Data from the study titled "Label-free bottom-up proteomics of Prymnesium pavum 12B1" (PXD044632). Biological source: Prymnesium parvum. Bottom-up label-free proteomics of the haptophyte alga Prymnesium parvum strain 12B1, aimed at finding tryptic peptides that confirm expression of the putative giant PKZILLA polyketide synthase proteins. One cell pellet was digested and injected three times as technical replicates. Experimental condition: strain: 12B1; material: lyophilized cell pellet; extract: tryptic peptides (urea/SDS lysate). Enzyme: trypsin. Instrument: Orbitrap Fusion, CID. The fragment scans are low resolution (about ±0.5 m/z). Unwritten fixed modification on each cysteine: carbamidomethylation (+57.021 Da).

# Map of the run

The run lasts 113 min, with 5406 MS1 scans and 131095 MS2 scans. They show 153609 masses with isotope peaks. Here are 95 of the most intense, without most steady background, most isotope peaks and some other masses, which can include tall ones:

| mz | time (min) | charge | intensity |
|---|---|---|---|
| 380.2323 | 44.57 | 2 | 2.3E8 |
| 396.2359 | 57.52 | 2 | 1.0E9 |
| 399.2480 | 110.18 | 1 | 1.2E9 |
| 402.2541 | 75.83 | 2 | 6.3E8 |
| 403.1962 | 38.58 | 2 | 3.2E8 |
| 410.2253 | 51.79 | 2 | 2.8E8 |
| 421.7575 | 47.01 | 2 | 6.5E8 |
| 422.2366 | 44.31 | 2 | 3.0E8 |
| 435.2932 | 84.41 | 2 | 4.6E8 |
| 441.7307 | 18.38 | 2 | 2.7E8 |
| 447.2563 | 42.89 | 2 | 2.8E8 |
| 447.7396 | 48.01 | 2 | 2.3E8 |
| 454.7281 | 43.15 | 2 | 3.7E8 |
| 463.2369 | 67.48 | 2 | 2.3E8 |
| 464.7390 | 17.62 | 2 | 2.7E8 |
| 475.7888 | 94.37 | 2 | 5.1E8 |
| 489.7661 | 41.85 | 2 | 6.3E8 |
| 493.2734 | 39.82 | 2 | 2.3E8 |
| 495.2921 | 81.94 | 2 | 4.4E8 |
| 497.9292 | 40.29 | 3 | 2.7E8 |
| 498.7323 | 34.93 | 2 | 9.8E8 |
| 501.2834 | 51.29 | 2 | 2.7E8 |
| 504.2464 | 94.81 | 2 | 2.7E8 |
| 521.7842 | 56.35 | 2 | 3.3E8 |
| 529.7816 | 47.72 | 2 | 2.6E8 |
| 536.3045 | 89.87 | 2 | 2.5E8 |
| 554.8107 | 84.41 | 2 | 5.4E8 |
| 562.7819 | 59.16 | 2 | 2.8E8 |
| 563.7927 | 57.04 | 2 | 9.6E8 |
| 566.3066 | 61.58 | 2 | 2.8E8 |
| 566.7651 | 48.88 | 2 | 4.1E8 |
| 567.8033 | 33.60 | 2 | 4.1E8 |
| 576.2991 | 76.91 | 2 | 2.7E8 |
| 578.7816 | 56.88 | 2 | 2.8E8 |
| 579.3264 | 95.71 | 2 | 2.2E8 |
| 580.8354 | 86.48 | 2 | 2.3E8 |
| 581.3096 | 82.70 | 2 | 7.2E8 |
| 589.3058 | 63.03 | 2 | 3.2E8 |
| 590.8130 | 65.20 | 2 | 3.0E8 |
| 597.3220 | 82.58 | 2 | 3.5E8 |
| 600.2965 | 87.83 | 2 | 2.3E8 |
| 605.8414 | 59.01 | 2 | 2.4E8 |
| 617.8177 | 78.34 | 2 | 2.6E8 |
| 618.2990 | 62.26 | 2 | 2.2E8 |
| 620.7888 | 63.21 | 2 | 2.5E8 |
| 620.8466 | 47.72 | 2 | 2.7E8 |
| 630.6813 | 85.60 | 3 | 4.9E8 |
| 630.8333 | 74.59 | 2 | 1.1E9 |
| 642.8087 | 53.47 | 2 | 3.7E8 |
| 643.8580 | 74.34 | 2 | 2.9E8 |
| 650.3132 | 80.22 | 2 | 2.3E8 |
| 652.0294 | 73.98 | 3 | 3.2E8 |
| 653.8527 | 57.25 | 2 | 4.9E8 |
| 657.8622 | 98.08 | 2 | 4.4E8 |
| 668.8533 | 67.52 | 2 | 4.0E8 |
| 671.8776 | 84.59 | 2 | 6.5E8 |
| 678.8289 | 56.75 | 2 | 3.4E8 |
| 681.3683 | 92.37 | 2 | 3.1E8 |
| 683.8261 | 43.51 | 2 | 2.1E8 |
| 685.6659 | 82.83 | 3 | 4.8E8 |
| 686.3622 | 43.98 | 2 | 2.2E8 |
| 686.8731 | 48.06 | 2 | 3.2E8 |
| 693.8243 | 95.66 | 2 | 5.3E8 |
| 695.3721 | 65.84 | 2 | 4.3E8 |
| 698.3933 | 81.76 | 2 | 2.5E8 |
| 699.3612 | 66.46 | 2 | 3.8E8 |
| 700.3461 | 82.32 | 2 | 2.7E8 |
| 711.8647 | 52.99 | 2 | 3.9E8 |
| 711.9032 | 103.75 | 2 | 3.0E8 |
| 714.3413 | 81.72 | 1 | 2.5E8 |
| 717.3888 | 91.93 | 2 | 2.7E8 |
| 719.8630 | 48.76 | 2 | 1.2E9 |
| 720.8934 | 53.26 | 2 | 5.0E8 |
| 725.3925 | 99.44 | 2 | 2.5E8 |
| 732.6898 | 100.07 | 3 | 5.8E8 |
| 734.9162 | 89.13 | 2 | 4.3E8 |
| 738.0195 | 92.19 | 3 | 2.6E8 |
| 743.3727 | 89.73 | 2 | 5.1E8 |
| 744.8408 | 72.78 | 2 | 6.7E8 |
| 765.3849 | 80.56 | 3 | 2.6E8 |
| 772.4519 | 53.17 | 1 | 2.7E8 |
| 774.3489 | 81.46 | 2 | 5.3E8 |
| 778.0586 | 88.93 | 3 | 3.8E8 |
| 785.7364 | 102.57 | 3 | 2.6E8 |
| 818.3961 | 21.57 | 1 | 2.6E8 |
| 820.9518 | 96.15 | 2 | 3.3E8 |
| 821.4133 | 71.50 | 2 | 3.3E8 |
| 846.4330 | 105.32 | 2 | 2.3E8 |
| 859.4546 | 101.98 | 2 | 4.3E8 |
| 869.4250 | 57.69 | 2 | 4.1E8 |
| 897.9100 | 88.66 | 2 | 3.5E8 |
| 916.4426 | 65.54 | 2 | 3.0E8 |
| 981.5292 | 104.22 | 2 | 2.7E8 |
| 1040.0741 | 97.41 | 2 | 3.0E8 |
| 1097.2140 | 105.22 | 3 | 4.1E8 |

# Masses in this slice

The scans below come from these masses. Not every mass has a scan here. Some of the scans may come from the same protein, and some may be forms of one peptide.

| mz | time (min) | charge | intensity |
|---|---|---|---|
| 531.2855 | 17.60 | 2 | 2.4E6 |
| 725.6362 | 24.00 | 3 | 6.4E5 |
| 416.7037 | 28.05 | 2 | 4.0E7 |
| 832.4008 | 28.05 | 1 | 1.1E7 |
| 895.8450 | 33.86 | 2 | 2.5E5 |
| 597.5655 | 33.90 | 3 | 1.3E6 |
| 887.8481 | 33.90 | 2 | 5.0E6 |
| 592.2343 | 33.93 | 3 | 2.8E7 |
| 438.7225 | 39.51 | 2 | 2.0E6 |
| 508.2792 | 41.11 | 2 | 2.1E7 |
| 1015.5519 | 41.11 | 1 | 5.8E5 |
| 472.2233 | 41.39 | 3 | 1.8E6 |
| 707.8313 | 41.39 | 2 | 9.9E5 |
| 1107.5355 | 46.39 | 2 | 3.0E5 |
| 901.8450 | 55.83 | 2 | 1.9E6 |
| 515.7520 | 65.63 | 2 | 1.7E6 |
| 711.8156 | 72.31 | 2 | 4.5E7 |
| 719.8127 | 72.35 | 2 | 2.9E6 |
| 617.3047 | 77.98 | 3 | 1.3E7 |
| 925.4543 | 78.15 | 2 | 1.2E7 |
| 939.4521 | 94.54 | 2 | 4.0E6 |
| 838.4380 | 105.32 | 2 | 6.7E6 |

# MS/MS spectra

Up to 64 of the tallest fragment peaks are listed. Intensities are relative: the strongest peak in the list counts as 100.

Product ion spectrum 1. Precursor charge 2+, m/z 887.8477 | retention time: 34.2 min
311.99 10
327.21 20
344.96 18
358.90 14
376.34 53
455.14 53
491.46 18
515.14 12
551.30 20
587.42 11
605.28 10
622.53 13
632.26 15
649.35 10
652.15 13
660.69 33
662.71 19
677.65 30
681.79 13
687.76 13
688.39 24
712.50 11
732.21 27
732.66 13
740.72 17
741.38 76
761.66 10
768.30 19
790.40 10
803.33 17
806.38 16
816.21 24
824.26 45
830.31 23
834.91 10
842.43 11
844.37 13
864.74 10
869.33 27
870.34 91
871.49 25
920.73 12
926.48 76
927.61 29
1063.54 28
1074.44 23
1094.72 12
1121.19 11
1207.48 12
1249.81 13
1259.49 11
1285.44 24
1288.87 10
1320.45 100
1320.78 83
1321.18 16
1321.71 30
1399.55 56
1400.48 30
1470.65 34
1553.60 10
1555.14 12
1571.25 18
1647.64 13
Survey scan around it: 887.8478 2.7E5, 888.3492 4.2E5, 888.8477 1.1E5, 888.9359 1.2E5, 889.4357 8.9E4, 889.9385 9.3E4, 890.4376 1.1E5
ID: YMCPCHGSQYDATGK
ID confidence: 0.99
Source protein: plastoquinol--plastocyanin reductase (AB1Y20_010251, A0AB34K3G1)
Peak assignments: 376.34 is y4, 491.46 is y5 +D, 869.33 is y8 +SQY, 926.48 is y9 +G, 1063.54 is y10 +H, 1320.45 is y12 +PC, 660.69 is y12++, 455.14 is b3 +YMC, 712.50 is b5 +PC, 1399.55 is b11, 1470.65 is b12 +A, 1553.60 is b13-H2O, 927.61 is y9 iso1, 1400.48 is b11 iso1

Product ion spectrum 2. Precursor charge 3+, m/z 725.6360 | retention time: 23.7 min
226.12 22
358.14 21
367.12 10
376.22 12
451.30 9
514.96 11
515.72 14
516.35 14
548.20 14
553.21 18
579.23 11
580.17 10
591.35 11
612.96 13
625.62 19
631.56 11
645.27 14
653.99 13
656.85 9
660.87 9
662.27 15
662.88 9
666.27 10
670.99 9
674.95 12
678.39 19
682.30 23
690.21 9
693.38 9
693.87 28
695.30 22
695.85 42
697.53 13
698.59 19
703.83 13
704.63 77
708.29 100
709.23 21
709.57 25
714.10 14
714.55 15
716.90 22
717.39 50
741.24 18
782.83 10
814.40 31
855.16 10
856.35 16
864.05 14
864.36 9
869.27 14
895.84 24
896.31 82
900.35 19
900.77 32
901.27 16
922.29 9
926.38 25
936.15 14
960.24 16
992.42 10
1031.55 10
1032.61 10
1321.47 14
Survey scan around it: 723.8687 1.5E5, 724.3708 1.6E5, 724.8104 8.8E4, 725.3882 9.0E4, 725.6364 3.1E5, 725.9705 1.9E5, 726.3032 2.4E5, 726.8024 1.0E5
Against scan 1, the neutral mass is about 400.21 Da heavier. Recurring here: that scan's y4, y8, y9 and y12++. Shifted by that mass: scan 1's b3 to 855.16 (b7 here).
ID: AANKYM(ox)CPCHGSQYDATGK
ID confidence: 0.99
Source protein: plastoquinol--plastocyanin reductase (AB1Y20_010251, A0AB34K3G1)
Peak assignments: 376.22 is y4, 869.27 is y8, 926.38 is y9 +G, 660.87 is y12++ +PCH, 741.24 is y13++ +C, 814.40 is y14++ +M(ox), 896.31 is y15++ +Y, 960.24 is y16++ +K, 548.20 is b5, 695.30 is b6 +M(ox), 855.16 is b7 +C, 625.62 is b10++ +PCH, 653.99 is b11++ +G, 697.53 is b12++ +S, 900.77 is b15++ +QYD, 936.15 is b16++ +A, 358.14 is y4-H2O, 367.12 is b4-H2O, 678.39 is b6-NH3 or y17+++

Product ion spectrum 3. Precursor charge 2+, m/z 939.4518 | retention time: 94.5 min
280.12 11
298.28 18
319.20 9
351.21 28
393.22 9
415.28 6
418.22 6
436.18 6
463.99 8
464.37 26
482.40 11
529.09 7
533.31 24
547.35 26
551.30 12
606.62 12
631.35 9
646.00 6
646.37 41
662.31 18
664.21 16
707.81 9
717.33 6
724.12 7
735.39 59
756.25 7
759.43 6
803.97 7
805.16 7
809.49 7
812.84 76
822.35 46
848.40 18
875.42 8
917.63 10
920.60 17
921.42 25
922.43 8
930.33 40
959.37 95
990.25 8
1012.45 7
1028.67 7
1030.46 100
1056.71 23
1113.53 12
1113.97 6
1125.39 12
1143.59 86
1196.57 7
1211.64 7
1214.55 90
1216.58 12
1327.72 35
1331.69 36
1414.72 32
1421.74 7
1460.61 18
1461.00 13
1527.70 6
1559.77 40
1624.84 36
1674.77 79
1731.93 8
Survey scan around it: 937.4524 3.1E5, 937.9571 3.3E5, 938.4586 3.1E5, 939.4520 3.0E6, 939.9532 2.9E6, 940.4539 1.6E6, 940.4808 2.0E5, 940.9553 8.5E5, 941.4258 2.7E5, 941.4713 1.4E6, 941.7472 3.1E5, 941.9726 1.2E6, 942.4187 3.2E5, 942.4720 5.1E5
ID: (fo)-GPAPLSLALAHCDEVDGK
ID confidence: 0.90
Source protein: plastoquinol--plastocyanin reductase (AB1Y20_010251, A0AB34K3G1)
Peak assignments: 319.20 is y3 +DGK, 418.22 is y4 +V, 547.35 is y5 +E, 662.31 is y6 +D, 822.35 is y7 +C, 959.37 is y8 +H, 1030.46 is y9 +A, 1143.59 is y10 +L, 1214.55 is y11 +A, 1327.72 is y12 +L, 1414.72 is y13 +S, 707.81 is y13++, 1527.70 is y14 +L, 1624.84 is y15 +P, 812.84 is y15++, 351.21 is b4, 464.37 is b5 +L, 551.30 is b6 +S, 735.39 is b8 +LA, 1056.71 is b11 +LAH, 1216.58 is b12 +C, 1331.69 is b13 +D, 1460.61 is b14 +E, 1559.77 is b15 +V, 1674.77 is b16 +D, 1731.93 is b17 +G, 1012.45 is y9-H2O, 1196.57 is y11-H2O, 803.97 is y15-H2O++, 533.31 is b6-H2O, 646.37 is b7-H2O, 717.33 is b8-H2O, 436.18 is a5, 1028.67 is a11, 664.21 is y12++ or b7, 848.40 is b9 or y16++, 930.33 is precursor-H2O++

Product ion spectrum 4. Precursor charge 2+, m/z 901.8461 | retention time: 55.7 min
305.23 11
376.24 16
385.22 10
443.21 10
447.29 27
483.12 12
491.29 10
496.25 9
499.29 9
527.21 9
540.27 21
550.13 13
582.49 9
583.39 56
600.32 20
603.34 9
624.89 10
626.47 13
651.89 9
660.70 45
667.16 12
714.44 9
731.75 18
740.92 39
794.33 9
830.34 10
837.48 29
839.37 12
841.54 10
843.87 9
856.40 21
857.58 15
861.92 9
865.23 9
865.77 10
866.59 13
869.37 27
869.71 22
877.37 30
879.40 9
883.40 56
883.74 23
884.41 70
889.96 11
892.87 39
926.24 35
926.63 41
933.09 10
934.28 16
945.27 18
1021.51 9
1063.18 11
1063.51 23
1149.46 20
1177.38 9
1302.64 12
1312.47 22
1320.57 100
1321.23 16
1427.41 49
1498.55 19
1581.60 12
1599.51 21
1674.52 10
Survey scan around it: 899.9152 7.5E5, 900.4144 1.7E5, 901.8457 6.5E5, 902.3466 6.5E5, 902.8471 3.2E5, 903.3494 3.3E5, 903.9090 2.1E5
Against scan 1, this peptide measures about 28.00 Da heavier. Recurring here: scan 1's y4, y5, y8, y9, y10, y12 and y12++. Moved by the same mass: scan 1's b3 to 483.12, b11 to 1427.41, b12 to 1498.55.
ID: (fo)-YMCPCHGSQYDATGK
ID confidence: 0.90
Source protein: plastoquinol--plastocyanin reductase (AB1Y20_010251, A0AB34K3G1)
Peak assignments: 305.23 is y3 +TGK, 376.24 is y4 +A, 491.29 is y5 +D, 869.37 is y8 +SQY, 926.63 is y9 +G, 1063.51 is y10 +H, 1320.57 is y12 +PC, 660.70 is y12++, 740.92 is y13++ +C, 483.12 is b3 +(fo)-YMC, 877.37 is b6 +PCH, 934.28 is b7 +G, 1021.51 is b8 +S, 1149.46 is b9 +Q, 1312.47 is b10 +Y, 1427.41 is b11 +D, 714.44 is b11++, 1498.55 is b12 +A, 1599.51 is b13 +T, 1302.64 is y12-H2O, 1581.60 is b13-H2O, 892.87 is precursor-H2O++

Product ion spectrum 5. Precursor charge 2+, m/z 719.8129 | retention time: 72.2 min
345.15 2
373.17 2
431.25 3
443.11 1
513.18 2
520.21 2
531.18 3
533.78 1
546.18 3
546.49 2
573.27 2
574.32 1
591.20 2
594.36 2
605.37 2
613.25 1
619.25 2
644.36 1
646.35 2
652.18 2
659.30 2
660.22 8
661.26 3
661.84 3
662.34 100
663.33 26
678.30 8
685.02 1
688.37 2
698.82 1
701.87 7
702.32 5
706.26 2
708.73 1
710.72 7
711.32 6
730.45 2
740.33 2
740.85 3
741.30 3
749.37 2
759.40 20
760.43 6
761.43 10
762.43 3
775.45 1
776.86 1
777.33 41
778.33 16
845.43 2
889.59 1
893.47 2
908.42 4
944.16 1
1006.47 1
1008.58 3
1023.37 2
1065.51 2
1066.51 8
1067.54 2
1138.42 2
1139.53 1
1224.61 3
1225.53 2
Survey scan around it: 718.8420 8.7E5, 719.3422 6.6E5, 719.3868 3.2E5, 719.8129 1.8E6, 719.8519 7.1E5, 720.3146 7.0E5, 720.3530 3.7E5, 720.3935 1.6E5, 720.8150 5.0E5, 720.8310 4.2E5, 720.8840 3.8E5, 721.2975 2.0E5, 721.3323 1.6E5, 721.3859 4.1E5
ID: SAAADDFVPDM(ox)QR
ID confidence: 0.98
Source protein: plastoquinol--plastocyanin reductase (AB1Y20_010251, A0AB34K3G1)
Peak assignments: 662.34 is y5, 761.43 is y6 +V, 908.42 is y7 +F, 531.18 is b6, 678.30 is b7 +F, 777.33 is b8 +V, 660.22 is b7-H2O, 759.40 is b8-H2O, 749.37 is a8, 710.72 is precursor-H2O++, 663.33 is y5 iso1, 760.43 is b8-H2O iso1, 762.43 is y6 iso1, 778.33 is b8 iso1

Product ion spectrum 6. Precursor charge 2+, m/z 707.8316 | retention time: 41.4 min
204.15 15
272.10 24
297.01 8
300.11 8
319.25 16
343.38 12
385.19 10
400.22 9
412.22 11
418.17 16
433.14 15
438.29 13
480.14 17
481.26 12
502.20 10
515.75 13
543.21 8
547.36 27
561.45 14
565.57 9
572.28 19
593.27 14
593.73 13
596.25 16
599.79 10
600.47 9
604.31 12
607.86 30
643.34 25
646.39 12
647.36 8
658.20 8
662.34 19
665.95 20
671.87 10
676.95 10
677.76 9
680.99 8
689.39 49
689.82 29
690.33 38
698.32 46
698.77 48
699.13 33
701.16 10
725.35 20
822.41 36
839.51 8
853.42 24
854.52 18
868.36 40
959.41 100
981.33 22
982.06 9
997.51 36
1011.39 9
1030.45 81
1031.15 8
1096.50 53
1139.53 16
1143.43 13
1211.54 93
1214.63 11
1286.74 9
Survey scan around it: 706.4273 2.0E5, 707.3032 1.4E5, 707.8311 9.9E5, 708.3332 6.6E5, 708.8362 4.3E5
Relative to scan 3, this peptide measures about 463.24 Da lighter. The peaks in common include that scan's y4, y5, y6, y7, y8, y9, y10 and y11. Shifted by that mass: scan 3's b8 to 272.10 (b3 here), b11 to 593.27 (b6 here), b13 to 868.36 (b8 here), b14 to 997.51 (b9 here), b15 to 1096.50 (b10 here).
ID: SLALAHCDEVDGK
ID confidence: 0.99
Source protein: plastoquinol--plastocyanin reductase (AB1Y20_010251, A0AB34K3G1)
Peak assignments: 204.15 is y2 +GK, 319.25 is y3 +D, 418.17 is y4 +V, 547.36 is y5 +E, 662.34 is y6 +D, 822.41 is y7 +C, 959.41 is y8 +H, 1030.45 is y9 +A, 515.75 is y9++, 1143.43 is y10 +L, 572.28 is y10++, 1214.63 is y11 +A, 607.86 is y11++, 272.10 is b3 +SLA, 385.19 is b4 +L, 593.27 is b6 +AH, 868.36 is b8 +CD, 997.51 is b9 +E, 1096.50 is b10 +V, 1211.54 is b11 +D, 400.22 is y4-H2O, 438.29 is b5-H2O, 725.35 is a7, 698.77 is precursor-H2O++

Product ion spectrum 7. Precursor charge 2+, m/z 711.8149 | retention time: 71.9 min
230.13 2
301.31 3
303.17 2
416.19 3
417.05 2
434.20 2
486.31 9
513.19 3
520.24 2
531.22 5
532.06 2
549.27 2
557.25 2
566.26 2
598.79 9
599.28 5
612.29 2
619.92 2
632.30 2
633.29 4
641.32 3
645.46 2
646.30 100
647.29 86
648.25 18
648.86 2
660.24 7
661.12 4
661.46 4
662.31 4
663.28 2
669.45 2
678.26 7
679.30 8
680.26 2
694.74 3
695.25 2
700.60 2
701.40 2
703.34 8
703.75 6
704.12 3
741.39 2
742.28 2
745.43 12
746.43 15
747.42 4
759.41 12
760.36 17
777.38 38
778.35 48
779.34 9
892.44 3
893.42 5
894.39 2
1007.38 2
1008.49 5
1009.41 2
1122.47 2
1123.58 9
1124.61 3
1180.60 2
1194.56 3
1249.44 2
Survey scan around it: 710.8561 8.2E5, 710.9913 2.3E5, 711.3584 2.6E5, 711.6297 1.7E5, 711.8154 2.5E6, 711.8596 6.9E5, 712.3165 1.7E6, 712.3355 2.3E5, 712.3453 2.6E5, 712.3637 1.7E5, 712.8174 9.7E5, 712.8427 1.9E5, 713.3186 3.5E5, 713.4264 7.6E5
Against scan 5, the neutral mass is about 16.00 Da lighter. Recurring here: scan 5's b7 and b8. Moved by the same mass: that scan's y5 to 646.30, y6 to 745.43, y7 to 892.44.
ID: SAAADDFVPDMQR
ID confidence: 0.99
Source protein: plastoquinol--plastocyanin reductase (AB1Y20_010251, A0AB34K3G1)
Peak assignments: 303.17 is y2 +QR, 434.20 is y3 +M, 549.27 is y4 +D, 646.30 is y5 +P, 745.43 is y6 +V, 892.44 is y7 +F, 1122.47 is y9 +DD, 230.13 is b3 +SAA, 301.31 is b4 +A, 678.26 is b7 +DDF, 777.38 is b8 +V, 513.19 is b6-H2O, 660.24 is b7-H2O, 759.41 is b8-H2O, 760.36 is b8-NH3

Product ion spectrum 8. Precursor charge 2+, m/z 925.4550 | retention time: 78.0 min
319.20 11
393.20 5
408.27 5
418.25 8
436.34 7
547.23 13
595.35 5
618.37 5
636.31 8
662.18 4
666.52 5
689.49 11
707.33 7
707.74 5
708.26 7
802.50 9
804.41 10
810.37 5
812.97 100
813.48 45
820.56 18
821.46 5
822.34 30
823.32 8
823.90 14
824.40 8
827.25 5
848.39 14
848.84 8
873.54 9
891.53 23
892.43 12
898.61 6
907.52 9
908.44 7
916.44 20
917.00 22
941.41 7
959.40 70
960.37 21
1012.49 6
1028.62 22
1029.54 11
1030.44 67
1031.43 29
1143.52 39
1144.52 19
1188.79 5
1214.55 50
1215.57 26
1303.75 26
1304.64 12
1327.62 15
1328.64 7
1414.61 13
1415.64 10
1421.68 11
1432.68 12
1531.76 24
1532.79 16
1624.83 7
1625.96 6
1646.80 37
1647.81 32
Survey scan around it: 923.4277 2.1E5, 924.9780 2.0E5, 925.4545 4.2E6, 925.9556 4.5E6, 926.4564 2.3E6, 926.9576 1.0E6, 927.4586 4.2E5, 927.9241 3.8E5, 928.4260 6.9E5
Compared with scan 3, this peptide measures about 27.99 Da lighter. Recurring here: that scan's y8, y9, y10, y11, y12, y13, y15 and y15++. Moved by the same mass: scan 3's b5 to 436.34, b8 to 707.33, b11 to 1028.62, b12 to 1188.79, b13 to 1303.75.
ID: GPAPLSLALAHCDEVDGK
ID confidence: 0.99
Source protein: plastoquinol--plastocyanin reductase (AB1Y20_010251, A0AB34K3G1)
Peak assignments: 319.20 is y3 +DGK, 547.23 is y5 +EV, 662.18 is y6 +D, 822.34 is y7 +C, 959.40 is y8 +H, 1030.44 is y9 +A, 1143.52 is y10 +L, 1214.55 is y11 +A, 1327.62 is y12 +L, 1414.61 is y13 +S, 1624.83 is y15 +PL, 812.97 is y15++, 848.39 is y16++ +A, 436.34 is b5, 636.31 is b7 +SL, 707.33 is b8 +A, 820.56 is b9 +L, 891.53 is b10 +A, 1028.62 is b11 +H, 1188.79 is b12 +C, 1303.75 is b13 +D, 1432.68 is b14 +E, 1531.76 is b15 +V, 1646.80 is b16 +D, 823.90 is b16++, 941.41 is y8-H2O, 1012.49 is y9-H2O, 618.37 is b7-H2O, 689.49 is b8-H2O, 802.50 is b9-H2O, 873.54 is b10-H2O, 408.27 is a5, 418.25 is y4 or b5-H2O, 916.44 is precursor-H2O++, 821.46 is b9 iso1, 823.32 is y7 iso1, 892.43 is b10 iso1, 960.37 is y8 iso1, 1029.54 is b11 iso1, 1031.43 is y9 iso1, 1144.52 is y10 iso1, 1215.57 is y11 iso1, 1304.64 is b13 iso1, 1328.64 is y12 iso1, 1415.64 is y13 iso1, 1532.79 is b15 iso1, 1625.96 is y15 iso1, 1647.81 is b16 iso1

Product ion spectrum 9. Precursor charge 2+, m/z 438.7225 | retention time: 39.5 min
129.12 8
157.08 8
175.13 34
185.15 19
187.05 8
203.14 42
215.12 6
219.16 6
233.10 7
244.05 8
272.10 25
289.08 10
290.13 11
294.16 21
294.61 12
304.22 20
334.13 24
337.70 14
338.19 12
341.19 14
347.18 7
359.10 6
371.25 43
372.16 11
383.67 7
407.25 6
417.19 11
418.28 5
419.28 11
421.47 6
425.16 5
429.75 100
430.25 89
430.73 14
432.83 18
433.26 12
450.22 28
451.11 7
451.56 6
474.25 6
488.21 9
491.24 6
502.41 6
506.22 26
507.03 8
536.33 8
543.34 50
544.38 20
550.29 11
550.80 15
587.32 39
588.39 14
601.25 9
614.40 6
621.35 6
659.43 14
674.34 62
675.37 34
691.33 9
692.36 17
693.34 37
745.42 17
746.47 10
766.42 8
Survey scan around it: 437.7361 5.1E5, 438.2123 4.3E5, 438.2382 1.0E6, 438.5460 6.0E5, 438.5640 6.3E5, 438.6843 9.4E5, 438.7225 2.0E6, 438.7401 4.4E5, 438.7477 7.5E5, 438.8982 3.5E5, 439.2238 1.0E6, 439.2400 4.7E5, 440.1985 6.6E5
ID: MAMTAPVR
ID confidence: 0.80
Source protein: SOUL heme-binding protein (AB1Y20_016225, A0AB34IDB8), if the peptide is right
Peak assignments: 371.25 is y3 +PVR, 543.34 is y5 +TA, 674.34 is y6 +M, 337.70 is y6++, 745.42 is y7 +A, 203.14 is b2 +MA, 334.13 is b3 +M, 506.22 is b5 +TA, 157.08 is y1-H2O, 425.16 is y4-NH3, 185.15 is b2-H2O, 417.19 is b4-H2O, 488.21 is b5-H2O, 407.25 is a4, 175.13 is y1 or a2, 429.75 is precursor-H2O++, 372.16 is y3 iso1, 507.03 is b5 iso1, 544.38 is y5 iso1, 675.37 is y6 iso1, 746.47 is y7 iso1

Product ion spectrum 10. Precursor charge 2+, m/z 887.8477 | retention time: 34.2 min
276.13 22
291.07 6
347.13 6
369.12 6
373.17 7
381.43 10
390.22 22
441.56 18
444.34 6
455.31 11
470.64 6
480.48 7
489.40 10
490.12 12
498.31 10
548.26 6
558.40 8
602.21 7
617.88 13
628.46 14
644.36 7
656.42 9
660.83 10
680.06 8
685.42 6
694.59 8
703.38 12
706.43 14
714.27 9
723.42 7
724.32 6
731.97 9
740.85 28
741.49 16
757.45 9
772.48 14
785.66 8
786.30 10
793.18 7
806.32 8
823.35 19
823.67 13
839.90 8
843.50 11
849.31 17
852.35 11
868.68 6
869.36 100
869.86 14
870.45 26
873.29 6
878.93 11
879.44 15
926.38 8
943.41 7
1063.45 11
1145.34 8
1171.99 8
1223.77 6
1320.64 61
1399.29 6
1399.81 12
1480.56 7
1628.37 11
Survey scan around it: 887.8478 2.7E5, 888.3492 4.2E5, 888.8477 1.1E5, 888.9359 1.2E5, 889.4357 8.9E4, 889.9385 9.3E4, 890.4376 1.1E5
The same precursor as scan 1 and at about the same time. Recurring here: scan 1's b3, b11, y8, y9, y10, y12 and y12++.
ID: YMCPCHGSQYDATGK
ID confidence: 0.98
Source protein: plastoquinol--plastocyanin reductase (AB1Y20_010251, A0AB34K3G1)
Peak assignments: 869.36 is y8, 926.38 is y9 +G, 1063.45 is y10 +H, 1223.77 is y11 +C, 1320.64 is y12 +P, 660.83 is y12++, 1480.56 is y13 +C, 740.85 is y13++, 455.31 is b3 +YMC, 849.31 is b6 +PCH, 1399.29 is b11, 786.30 is b13++ +AT, 852.35 is y8-NH3, 731.97 is y13-H2O++, 878.93 is precursor-H2O++

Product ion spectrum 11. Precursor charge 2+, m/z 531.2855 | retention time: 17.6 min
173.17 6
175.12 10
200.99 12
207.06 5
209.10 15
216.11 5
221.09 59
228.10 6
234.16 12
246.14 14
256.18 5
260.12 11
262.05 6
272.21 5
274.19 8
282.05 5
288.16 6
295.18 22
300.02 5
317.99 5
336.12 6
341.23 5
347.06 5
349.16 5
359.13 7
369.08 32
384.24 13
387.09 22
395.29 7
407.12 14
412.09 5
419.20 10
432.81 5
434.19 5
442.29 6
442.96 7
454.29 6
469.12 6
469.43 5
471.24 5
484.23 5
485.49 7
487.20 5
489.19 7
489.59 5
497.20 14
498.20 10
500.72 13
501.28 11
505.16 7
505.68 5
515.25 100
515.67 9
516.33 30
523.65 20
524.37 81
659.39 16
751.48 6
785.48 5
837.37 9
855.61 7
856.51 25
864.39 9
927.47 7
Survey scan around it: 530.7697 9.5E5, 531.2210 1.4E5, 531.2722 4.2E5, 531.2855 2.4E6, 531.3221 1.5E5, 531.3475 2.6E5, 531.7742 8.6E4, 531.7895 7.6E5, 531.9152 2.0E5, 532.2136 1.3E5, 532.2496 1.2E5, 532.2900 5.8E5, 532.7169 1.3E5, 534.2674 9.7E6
ID: unassigned

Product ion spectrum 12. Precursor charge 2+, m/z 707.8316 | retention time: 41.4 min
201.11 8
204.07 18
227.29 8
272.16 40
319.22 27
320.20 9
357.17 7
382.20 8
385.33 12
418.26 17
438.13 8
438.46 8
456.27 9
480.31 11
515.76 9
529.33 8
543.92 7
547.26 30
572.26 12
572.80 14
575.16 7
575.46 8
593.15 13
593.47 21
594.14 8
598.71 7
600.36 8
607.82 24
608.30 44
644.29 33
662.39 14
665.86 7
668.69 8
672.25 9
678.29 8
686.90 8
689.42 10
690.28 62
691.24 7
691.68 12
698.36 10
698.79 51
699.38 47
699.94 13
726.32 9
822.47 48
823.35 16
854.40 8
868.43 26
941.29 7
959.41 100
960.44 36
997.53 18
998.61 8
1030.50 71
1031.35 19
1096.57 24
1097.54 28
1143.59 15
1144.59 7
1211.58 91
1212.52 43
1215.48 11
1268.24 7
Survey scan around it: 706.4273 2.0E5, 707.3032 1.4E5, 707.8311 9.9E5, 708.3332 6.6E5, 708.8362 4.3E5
The same precursor as scan 6 and at about the same time. The peaks in common include that scan's y6, y7, y8, y9, y9++, y10, y10++ and y11++.
ID: SLALAHCDEVDGK
ID confidence: 0.99
Source protein: plastoquinol--plastocyanin reductase (AB1Y20_010251, A0AB34K3G1)
Peak assignments: 204.07 is y2 +GK, 319.22 is y3 +D, 418.26 is y4 +V, 547.26 is y5 +E, 662.39 is y6 +D, 822.47 is y7 +C, 959.41 is y8 +H, 480.31 is y8++, 1030.50 is y9 +A, 515.76 is y9++, 1143.59 is y10 +L, 572.26 is y10++, 607.82 is y11++ +A, 201.11 is b2 +SL, 272.16 is b3 +A, 385.33 is b4 +L, 456.27 is b5 +A, 593.47 is b6 +H, 868.43 is b8 +CD, 997.53 is b9 +E, 1096.57 is b10 +V, 1211.58 is b11 +D, 529.33 is y5-H2O, 941.29 is y8-H2O, 438.46 is b5-H2O, 575.46 is b6-H2O, 357.17 is a4, 698.79 is precursor-H2O++, 823.35 is y7 iso1, 960.44 is y8 iso1, 998.61 is b9 iso1, 1031.35 is y9 iso1, 1144.59 is y10 iso1, 1212.52 is b11 iso1

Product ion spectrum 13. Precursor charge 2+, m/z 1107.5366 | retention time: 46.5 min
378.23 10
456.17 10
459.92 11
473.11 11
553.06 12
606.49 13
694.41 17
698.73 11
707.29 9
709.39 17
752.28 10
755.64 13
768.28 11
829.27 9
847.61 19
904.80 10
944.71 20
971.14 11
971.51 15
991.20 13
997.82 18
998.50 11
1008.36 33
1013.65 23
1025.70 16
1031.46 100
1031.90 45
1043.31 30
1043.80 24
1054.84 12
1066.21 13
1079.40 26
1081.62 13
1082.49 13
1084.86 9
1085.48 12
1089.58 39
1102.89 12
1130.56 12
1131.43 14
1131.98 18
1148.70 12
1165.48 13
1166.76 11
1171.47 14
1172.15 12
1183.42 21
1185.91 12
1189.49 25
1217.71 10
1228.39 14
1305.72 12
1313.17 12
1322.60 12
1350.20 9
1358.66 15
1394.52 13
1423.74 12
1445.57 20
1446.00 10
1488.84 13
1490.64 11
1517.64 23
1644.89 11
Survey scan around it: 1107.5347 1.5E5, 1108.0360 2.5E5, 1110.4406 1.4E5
ID: QLAEQAQQQSAPSSGTAADVAR
ID confidence: 0.90
Source protein: Kinesin light chain (AB1Y20_023026, A0AB34JBZ3)
Peak assignments: 847.61 is y9, 1031.46 is y11 +PS, 1189.49 is y13 +SA, 1445.57 is y15 +QQ, 1644.89 is y17 +AQ, 1043.31 is y21++, 1025.70 is b9, 1183.42 is b11 +SA, 829.27 is y9-H2O, 1085.48 is y12-NH3, 1171.47 is y13-H2O, 752.28 is b7-NH3, 1008.36 is b9-NH3, 1165.48 is b11-H2O

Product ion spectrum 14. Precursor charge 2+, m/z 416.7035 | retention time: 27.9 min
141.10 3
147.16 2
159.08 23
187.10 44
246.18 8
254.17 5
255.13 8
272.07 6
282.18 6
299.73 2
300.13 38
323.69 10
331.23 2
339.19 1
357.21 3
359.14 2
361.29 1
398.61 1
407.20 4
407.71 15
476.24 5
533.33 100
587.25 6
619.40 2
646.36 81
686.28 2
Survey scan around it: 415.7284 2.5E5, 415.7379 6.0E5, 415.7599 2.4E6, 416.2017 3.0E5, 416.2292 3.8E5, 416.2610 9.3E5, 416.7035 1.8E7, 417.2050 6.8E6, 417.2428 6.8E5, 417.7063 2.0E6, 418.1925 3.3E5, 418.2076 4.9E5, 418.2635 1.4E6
ID: DALGDDVK
ID confidence: 0.99
Source protein: plastoquinol--plastocyanin reductase (AB1Y20_010251, A0AB34K3G1)
Peak assignments: 147.16 is y1 +K, 246.18 is y2 +V, 361.29 is y3 +D, 476.24 is y4 +D, 533.33 is y5 +G, 646.36 is y6 +L, 323.69 is y6++, 187.10 is b2 +DA, 300.13 is b3 +L, 357.21 is b4 +G, 587.25 is b6 +DD, 686.28 is b7 +V, 282.18 is b3-H2O, 339.19 is b4-H2O, 159.08 is a2, 272.07 is a3, 407.71 is precursor-H2O++

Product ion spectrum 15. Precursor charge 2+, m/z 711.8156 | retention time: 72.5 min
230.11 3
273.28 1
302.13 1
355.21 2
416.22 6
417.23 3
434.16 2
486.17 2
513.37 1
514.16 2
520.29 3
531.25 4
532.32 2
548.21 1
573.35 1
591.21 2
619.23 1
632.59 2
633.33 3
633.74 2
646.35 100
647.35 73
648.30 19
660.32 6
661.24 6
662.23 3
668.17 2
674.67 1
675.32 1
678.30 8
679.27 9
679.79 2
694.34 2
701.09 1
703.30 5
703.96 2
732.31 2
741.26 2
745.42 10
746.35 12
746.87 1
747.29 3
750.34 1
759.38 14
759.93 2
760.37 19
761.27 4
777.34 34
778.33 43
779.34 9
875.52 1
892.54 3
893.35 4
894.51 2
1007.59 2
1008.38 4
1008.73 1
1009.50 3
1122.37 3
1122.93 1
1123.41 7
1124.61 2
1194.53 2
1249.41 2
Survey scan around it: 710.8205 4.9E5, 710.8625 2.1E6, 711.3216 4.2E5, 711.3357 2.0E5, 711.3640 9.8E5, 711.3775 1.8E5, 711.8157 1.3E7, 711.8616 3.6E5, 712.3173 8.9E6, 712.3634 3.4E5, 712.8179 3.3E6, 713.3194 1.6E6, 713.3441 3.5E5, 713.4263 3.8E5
Same precursor as scan 7. Recurring here: that scan's b3, b7, b8, y3, y5, y6, y7 and y9.
ID: SAAADDFVPDMQR
ID confidence: 0.99
Source protein: plastoquinol--plastocyanin reductase (AB1Y20_010251, A0AB34K3G1)
Peak assignments: 434.16 is y3 +MQR, 646.35 is y5 +PD, 745.42 is y6 +V, 892.54 is y7 +F, 1007.59 is y8 +D, 1122.37 is y9 +D, 230.11 is b3 +SAA, 678.30 is b7, 777.34 is b8 +V, 660.32 is b7-H2O, 661.24 is b7-NH3, 759.38 is b8-H2O, 760.37 is b8-NH3, 662.23 is b7-NH3 iso1, 761.27 is b8-NH3 iso1

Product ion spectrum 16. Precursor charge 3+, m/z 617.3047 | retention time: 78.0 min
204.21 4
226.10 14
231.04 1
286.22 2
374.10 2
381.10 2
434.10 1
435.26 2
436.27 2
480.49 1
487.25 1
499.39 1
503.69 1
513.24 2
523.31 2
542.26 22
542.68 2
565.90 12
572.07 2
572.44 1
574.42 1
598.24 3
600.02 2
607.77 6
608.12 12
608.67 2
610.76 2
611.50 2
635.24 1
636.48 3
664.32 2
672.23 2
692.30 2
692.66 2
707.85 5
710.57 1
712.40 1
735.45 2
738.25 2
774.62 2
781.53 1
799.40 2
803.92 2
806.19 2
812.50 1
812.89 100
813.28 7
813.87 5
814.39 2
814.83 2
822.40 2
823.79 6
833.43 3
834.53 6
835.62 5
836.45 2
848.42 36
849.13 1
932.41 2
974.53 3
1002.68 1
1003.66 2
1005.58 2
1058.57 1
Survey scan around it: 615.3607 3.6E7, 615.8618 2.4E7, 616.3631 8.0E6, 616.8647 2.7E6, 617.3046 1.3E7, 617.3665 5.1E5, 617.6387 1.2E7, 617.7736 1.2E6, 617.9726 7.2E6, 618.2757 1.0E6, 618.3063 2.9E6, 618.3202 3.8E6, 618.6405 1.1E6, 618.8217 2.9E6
Same neutral mass as scan 8, at another charge and at about the same time. The peaks in common include that scan's b5, b7, y15++ and y16++.
ID: GPAPLSLALAHCDEVDGK
ID confidence: 0.99
Source protein: plastoquinol--plastocyanin reductase (AB1Y20_010251, A0AB34K3G1)
Peak assignments: 204.21 is y2 +GK, 608.12 is y11++, 664.32 is y12++ +L, 812.89 is y15++ +PLS, 542.26 is y15+++, 848.42 is y16++ +A, 565.90 is y16+++, 226.10 is b3 +GPA, 436.27 is b5 +PL, 636.48 is b7 +SL, 611.50 is precursor-H2O+++

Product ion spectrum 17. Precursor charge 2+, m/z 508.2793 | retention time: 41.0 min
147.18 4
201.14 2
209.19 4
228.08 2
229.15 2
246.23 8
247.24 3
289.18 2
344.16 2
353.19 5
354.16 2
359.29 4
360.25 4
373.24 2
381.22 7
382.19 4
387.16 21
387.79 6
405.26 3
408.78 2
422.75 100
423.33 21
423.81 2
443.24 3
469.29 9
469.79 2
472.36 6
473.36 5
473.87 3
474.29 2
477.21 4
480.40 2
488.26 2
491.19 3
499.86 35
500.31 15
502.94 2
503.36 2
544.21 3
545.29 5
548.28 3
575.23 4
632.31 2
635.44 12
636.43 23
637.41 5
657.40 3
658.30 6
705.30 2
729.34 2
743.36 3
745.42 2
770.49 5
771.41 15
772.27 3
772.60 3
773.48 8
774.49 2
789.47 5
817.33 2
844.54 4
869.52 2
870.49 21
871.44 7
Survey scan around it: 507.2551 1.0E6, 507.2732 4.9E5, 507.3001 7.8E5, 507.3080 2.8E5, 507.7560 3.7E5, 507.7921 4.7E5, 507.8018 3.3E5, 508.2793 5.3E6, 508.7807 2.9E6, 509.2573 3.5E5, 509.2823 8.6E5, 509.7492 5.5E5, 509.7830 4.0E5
ID: GDAHYLIVK
ID confidence: 0.99
Source protein: plastoquinol--plastocyanin reductase (AB1Y20_010251, A0AB34K3G1)
Peak assignments: 147.18 is y1 +K, 246.23 is y2 +V, 359.29 is y3 +I, 472.36 is y4 +L, 635.44 is y5 +Y, 387.16 is y6++ +H, 422.75 is y7++ +A, 381.22 is b4, 544.21 is b5 +Y, 657.40 is b6 +L, 770.49 is b7 +I, 869.52 is b8 +V, 229.15 is y2-NH3, 353.19 is a4

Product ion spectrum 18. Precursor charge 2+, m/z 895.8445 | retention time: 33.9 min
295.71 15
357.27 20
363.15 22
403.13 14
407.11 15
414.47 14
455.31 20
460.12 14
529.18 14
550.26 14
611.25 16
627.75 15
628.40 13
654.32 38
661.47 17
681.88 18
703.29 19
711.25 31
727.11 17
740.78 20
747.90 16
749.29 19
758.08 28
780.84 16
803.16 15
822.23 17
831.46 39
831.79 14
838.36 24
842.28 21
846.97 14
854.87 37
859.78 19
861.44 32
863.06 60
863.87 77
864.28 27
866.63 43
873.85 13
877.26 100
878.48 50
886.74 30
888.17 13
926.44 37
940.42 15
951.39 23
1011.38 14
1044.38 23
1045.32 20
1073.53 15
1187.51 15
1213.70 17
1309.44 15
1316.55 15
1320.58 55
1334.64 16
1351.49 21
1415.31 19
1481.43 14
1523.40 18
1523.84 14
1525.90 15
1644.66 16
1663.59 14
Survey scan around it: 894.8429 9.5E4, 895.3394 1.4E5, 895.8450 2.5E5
Relative to scan 1, the neutral mass is about 15.99 Da heavier. The peaks in common include scan 1's y9 and y12. Moved by the same mass: that scan's b11 to 1415.31.
ID: YM(ox)CPCHGSQYDATGK
ID confidence: 0.90
Source protein: plastoquinol--plastocyanin reductase (AB1Y20_010251, A0AB34K3G1)
Peak assignments: 654.32 is y6, 926.44 is y9 +GSQ, 1320.58 is y12 +PCH, 740.78 is y13++ +C, 1415.31 is b11, 1644.66 is b14 +ATG, 550.26 is b4-H2O, 886.74 is precursor-H2O++

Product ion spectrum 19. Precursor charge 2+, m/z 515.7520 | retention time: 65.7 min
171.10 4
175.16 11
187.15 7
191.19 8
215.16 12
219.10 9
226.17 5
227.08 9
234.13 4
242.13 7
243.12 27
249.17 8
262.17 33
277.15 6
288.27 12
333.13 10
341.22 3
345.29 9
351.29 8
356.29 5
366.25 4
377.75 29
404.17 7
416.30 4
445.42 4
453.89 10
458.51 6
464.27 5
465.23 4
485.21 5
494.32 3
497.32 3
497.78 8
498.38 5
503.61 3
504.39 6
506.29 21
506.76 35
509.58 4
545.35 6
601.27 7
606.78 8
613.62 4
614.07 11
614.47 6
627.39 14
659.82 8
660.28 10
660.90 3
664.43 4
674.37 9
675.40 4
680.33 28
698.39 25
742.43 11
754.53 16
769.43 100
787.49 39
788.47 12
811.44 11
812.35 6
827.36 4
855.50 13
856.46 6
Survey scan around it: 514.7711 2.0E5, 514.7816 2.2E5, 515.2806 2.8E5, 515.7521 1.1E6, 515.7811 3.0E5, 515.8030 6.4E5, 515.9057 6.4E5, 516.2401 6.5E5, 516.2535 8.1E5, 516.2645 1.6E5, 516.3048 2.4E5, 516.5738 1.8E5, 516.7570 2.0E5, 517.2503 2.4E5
ID: TCAAYLFGK
ID confidence: 0.99
Source protein: SOUL heme-binding protein (AB1Y20_016225, A0AB34IDB8)
Peak assignments: 351.29 is y3 +FGK, 464.27 is y4 +L, 627.39 is y5 +Y, 698.39 is y6 +A, 769.43 is y7 +A, 262.17 is b2 +TC, 333.13 is b3 +A, 404.17 is b4 +A, 680.33 is b6 +YL, 827.36 is b7 +F, 187.15 is y2-NH3, 234.13 is a2, 506.76 is precursor-H2O++

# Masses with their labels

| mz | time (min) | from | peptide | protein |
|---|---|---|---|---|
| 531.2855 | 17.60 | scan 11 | no label | - |
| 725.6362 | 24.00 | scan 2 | AANKYM(ox)CPCHGSQYDATGK | plastoquinol--plastocyanin reductase (A0AB34K3G1) |
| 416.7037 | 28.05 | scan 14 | DALGDDVK | plastoquinol--plastocyanin reductase (A0AB34K3G1) |
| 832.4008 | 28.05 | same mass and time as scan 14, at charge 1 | DALGDDVK | plastoquinol--plastocyanin reductase (A0AB34K3G1) |
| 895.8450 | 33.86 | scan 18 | YM(ox)CPCHGSQYDATGK | plastoquinol--plastocyanin reductase (A0AB34K3G1) |
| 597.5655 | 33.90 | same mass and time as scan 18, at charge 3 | YM(ox)CPCHGSQYDATGK | plastoquinol--plastocyanin reductase (A0AB34K3G1) |
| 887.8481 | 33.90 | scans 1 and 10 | YMCPCHGSQYDATGK | plastoquinol--plastocyanin reductase (A0AB34K3G1) |
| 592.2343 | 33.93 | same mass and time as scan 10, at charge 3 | YMCPCHGSQYDATGK | plastoquinol--plastocyanin reductase (A0AB34K3G1) |
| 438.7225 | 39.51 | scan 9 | MAMTAPVR (uncertain) | SOUL heme-binding protein (A0AB34IDB8), if the peptide is right |
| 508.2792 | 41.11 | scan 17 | GDAHYLIVK | plastoquinol--plastocyanin reductase (A0AB34K3G1) |
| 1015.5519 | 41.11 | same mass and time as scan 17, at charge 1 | GDAHYLIVK | plastoquinol--plastocyanin reductase (A0AB34K3G1) |
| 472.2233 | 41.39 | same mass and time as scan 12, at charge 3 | SLALAHCDEVDGK | plastoquinol--plastocyanin reductase (A0AB34K3G1) |
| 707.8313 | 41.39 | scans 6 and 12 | SLALAHCDEVDGK | plastoquinol--plastocyanin reductase (A0AB34K3G1) |
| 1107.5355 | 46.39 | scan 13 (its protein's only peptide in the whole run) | QLAEQAQQQSAPSSGTAADVAR | Kinesin light chain (A0AB34JBZ3) (rests on one peptide) |
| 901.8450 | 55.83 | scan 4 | (fo)-YMCPCHGSQYDATGK | plastoquinol--plastocyanin reductase (A0AB34K3G1) |
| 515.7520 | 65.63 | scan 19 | TCAAYLFGK | SOUL heme-binding protein (A0AB34IDB8) |
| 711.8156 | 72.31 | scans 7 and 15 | SAAADDFVPDMQR | plastoquinol--plastocyanin reductase (A0AB34K3G1) |
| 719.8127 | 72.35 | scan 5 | SAAADDFVPDM(ox)QR | plastoquinol--plastocyanin reductase (A0AB34K3G1) |
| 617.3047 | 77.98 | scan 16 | GPAPLSLALAHCDEVDGK | plastoquinol--plastocyanin reductase (A0AB34K3G1) |
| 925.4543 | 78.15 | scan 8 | GPAPLSLALAHCDEVDGK | plastoquinol--plastocyanin reductase (A0AB34K3G1) |
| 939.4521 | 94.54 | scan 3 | (fo)-GPAPLSLALAHCDEVDGK | plastoquinol--plastocyanin reductase (A0AB34K3G1) |
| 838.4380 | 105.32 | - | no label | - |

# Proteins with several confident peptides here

- Scans 1, 2, 3, 4, 5, 6, 7, 8, 10, 12, 14, 15, 16, 17 and 18: 7 peptides of plastoquinol--plastocyanin reductase (AB1Y20_010251, A0AB34K3G1). These scans cover residues 39-51, 94-101, 122-130, 156-174 and 178-195 of its 215 residues.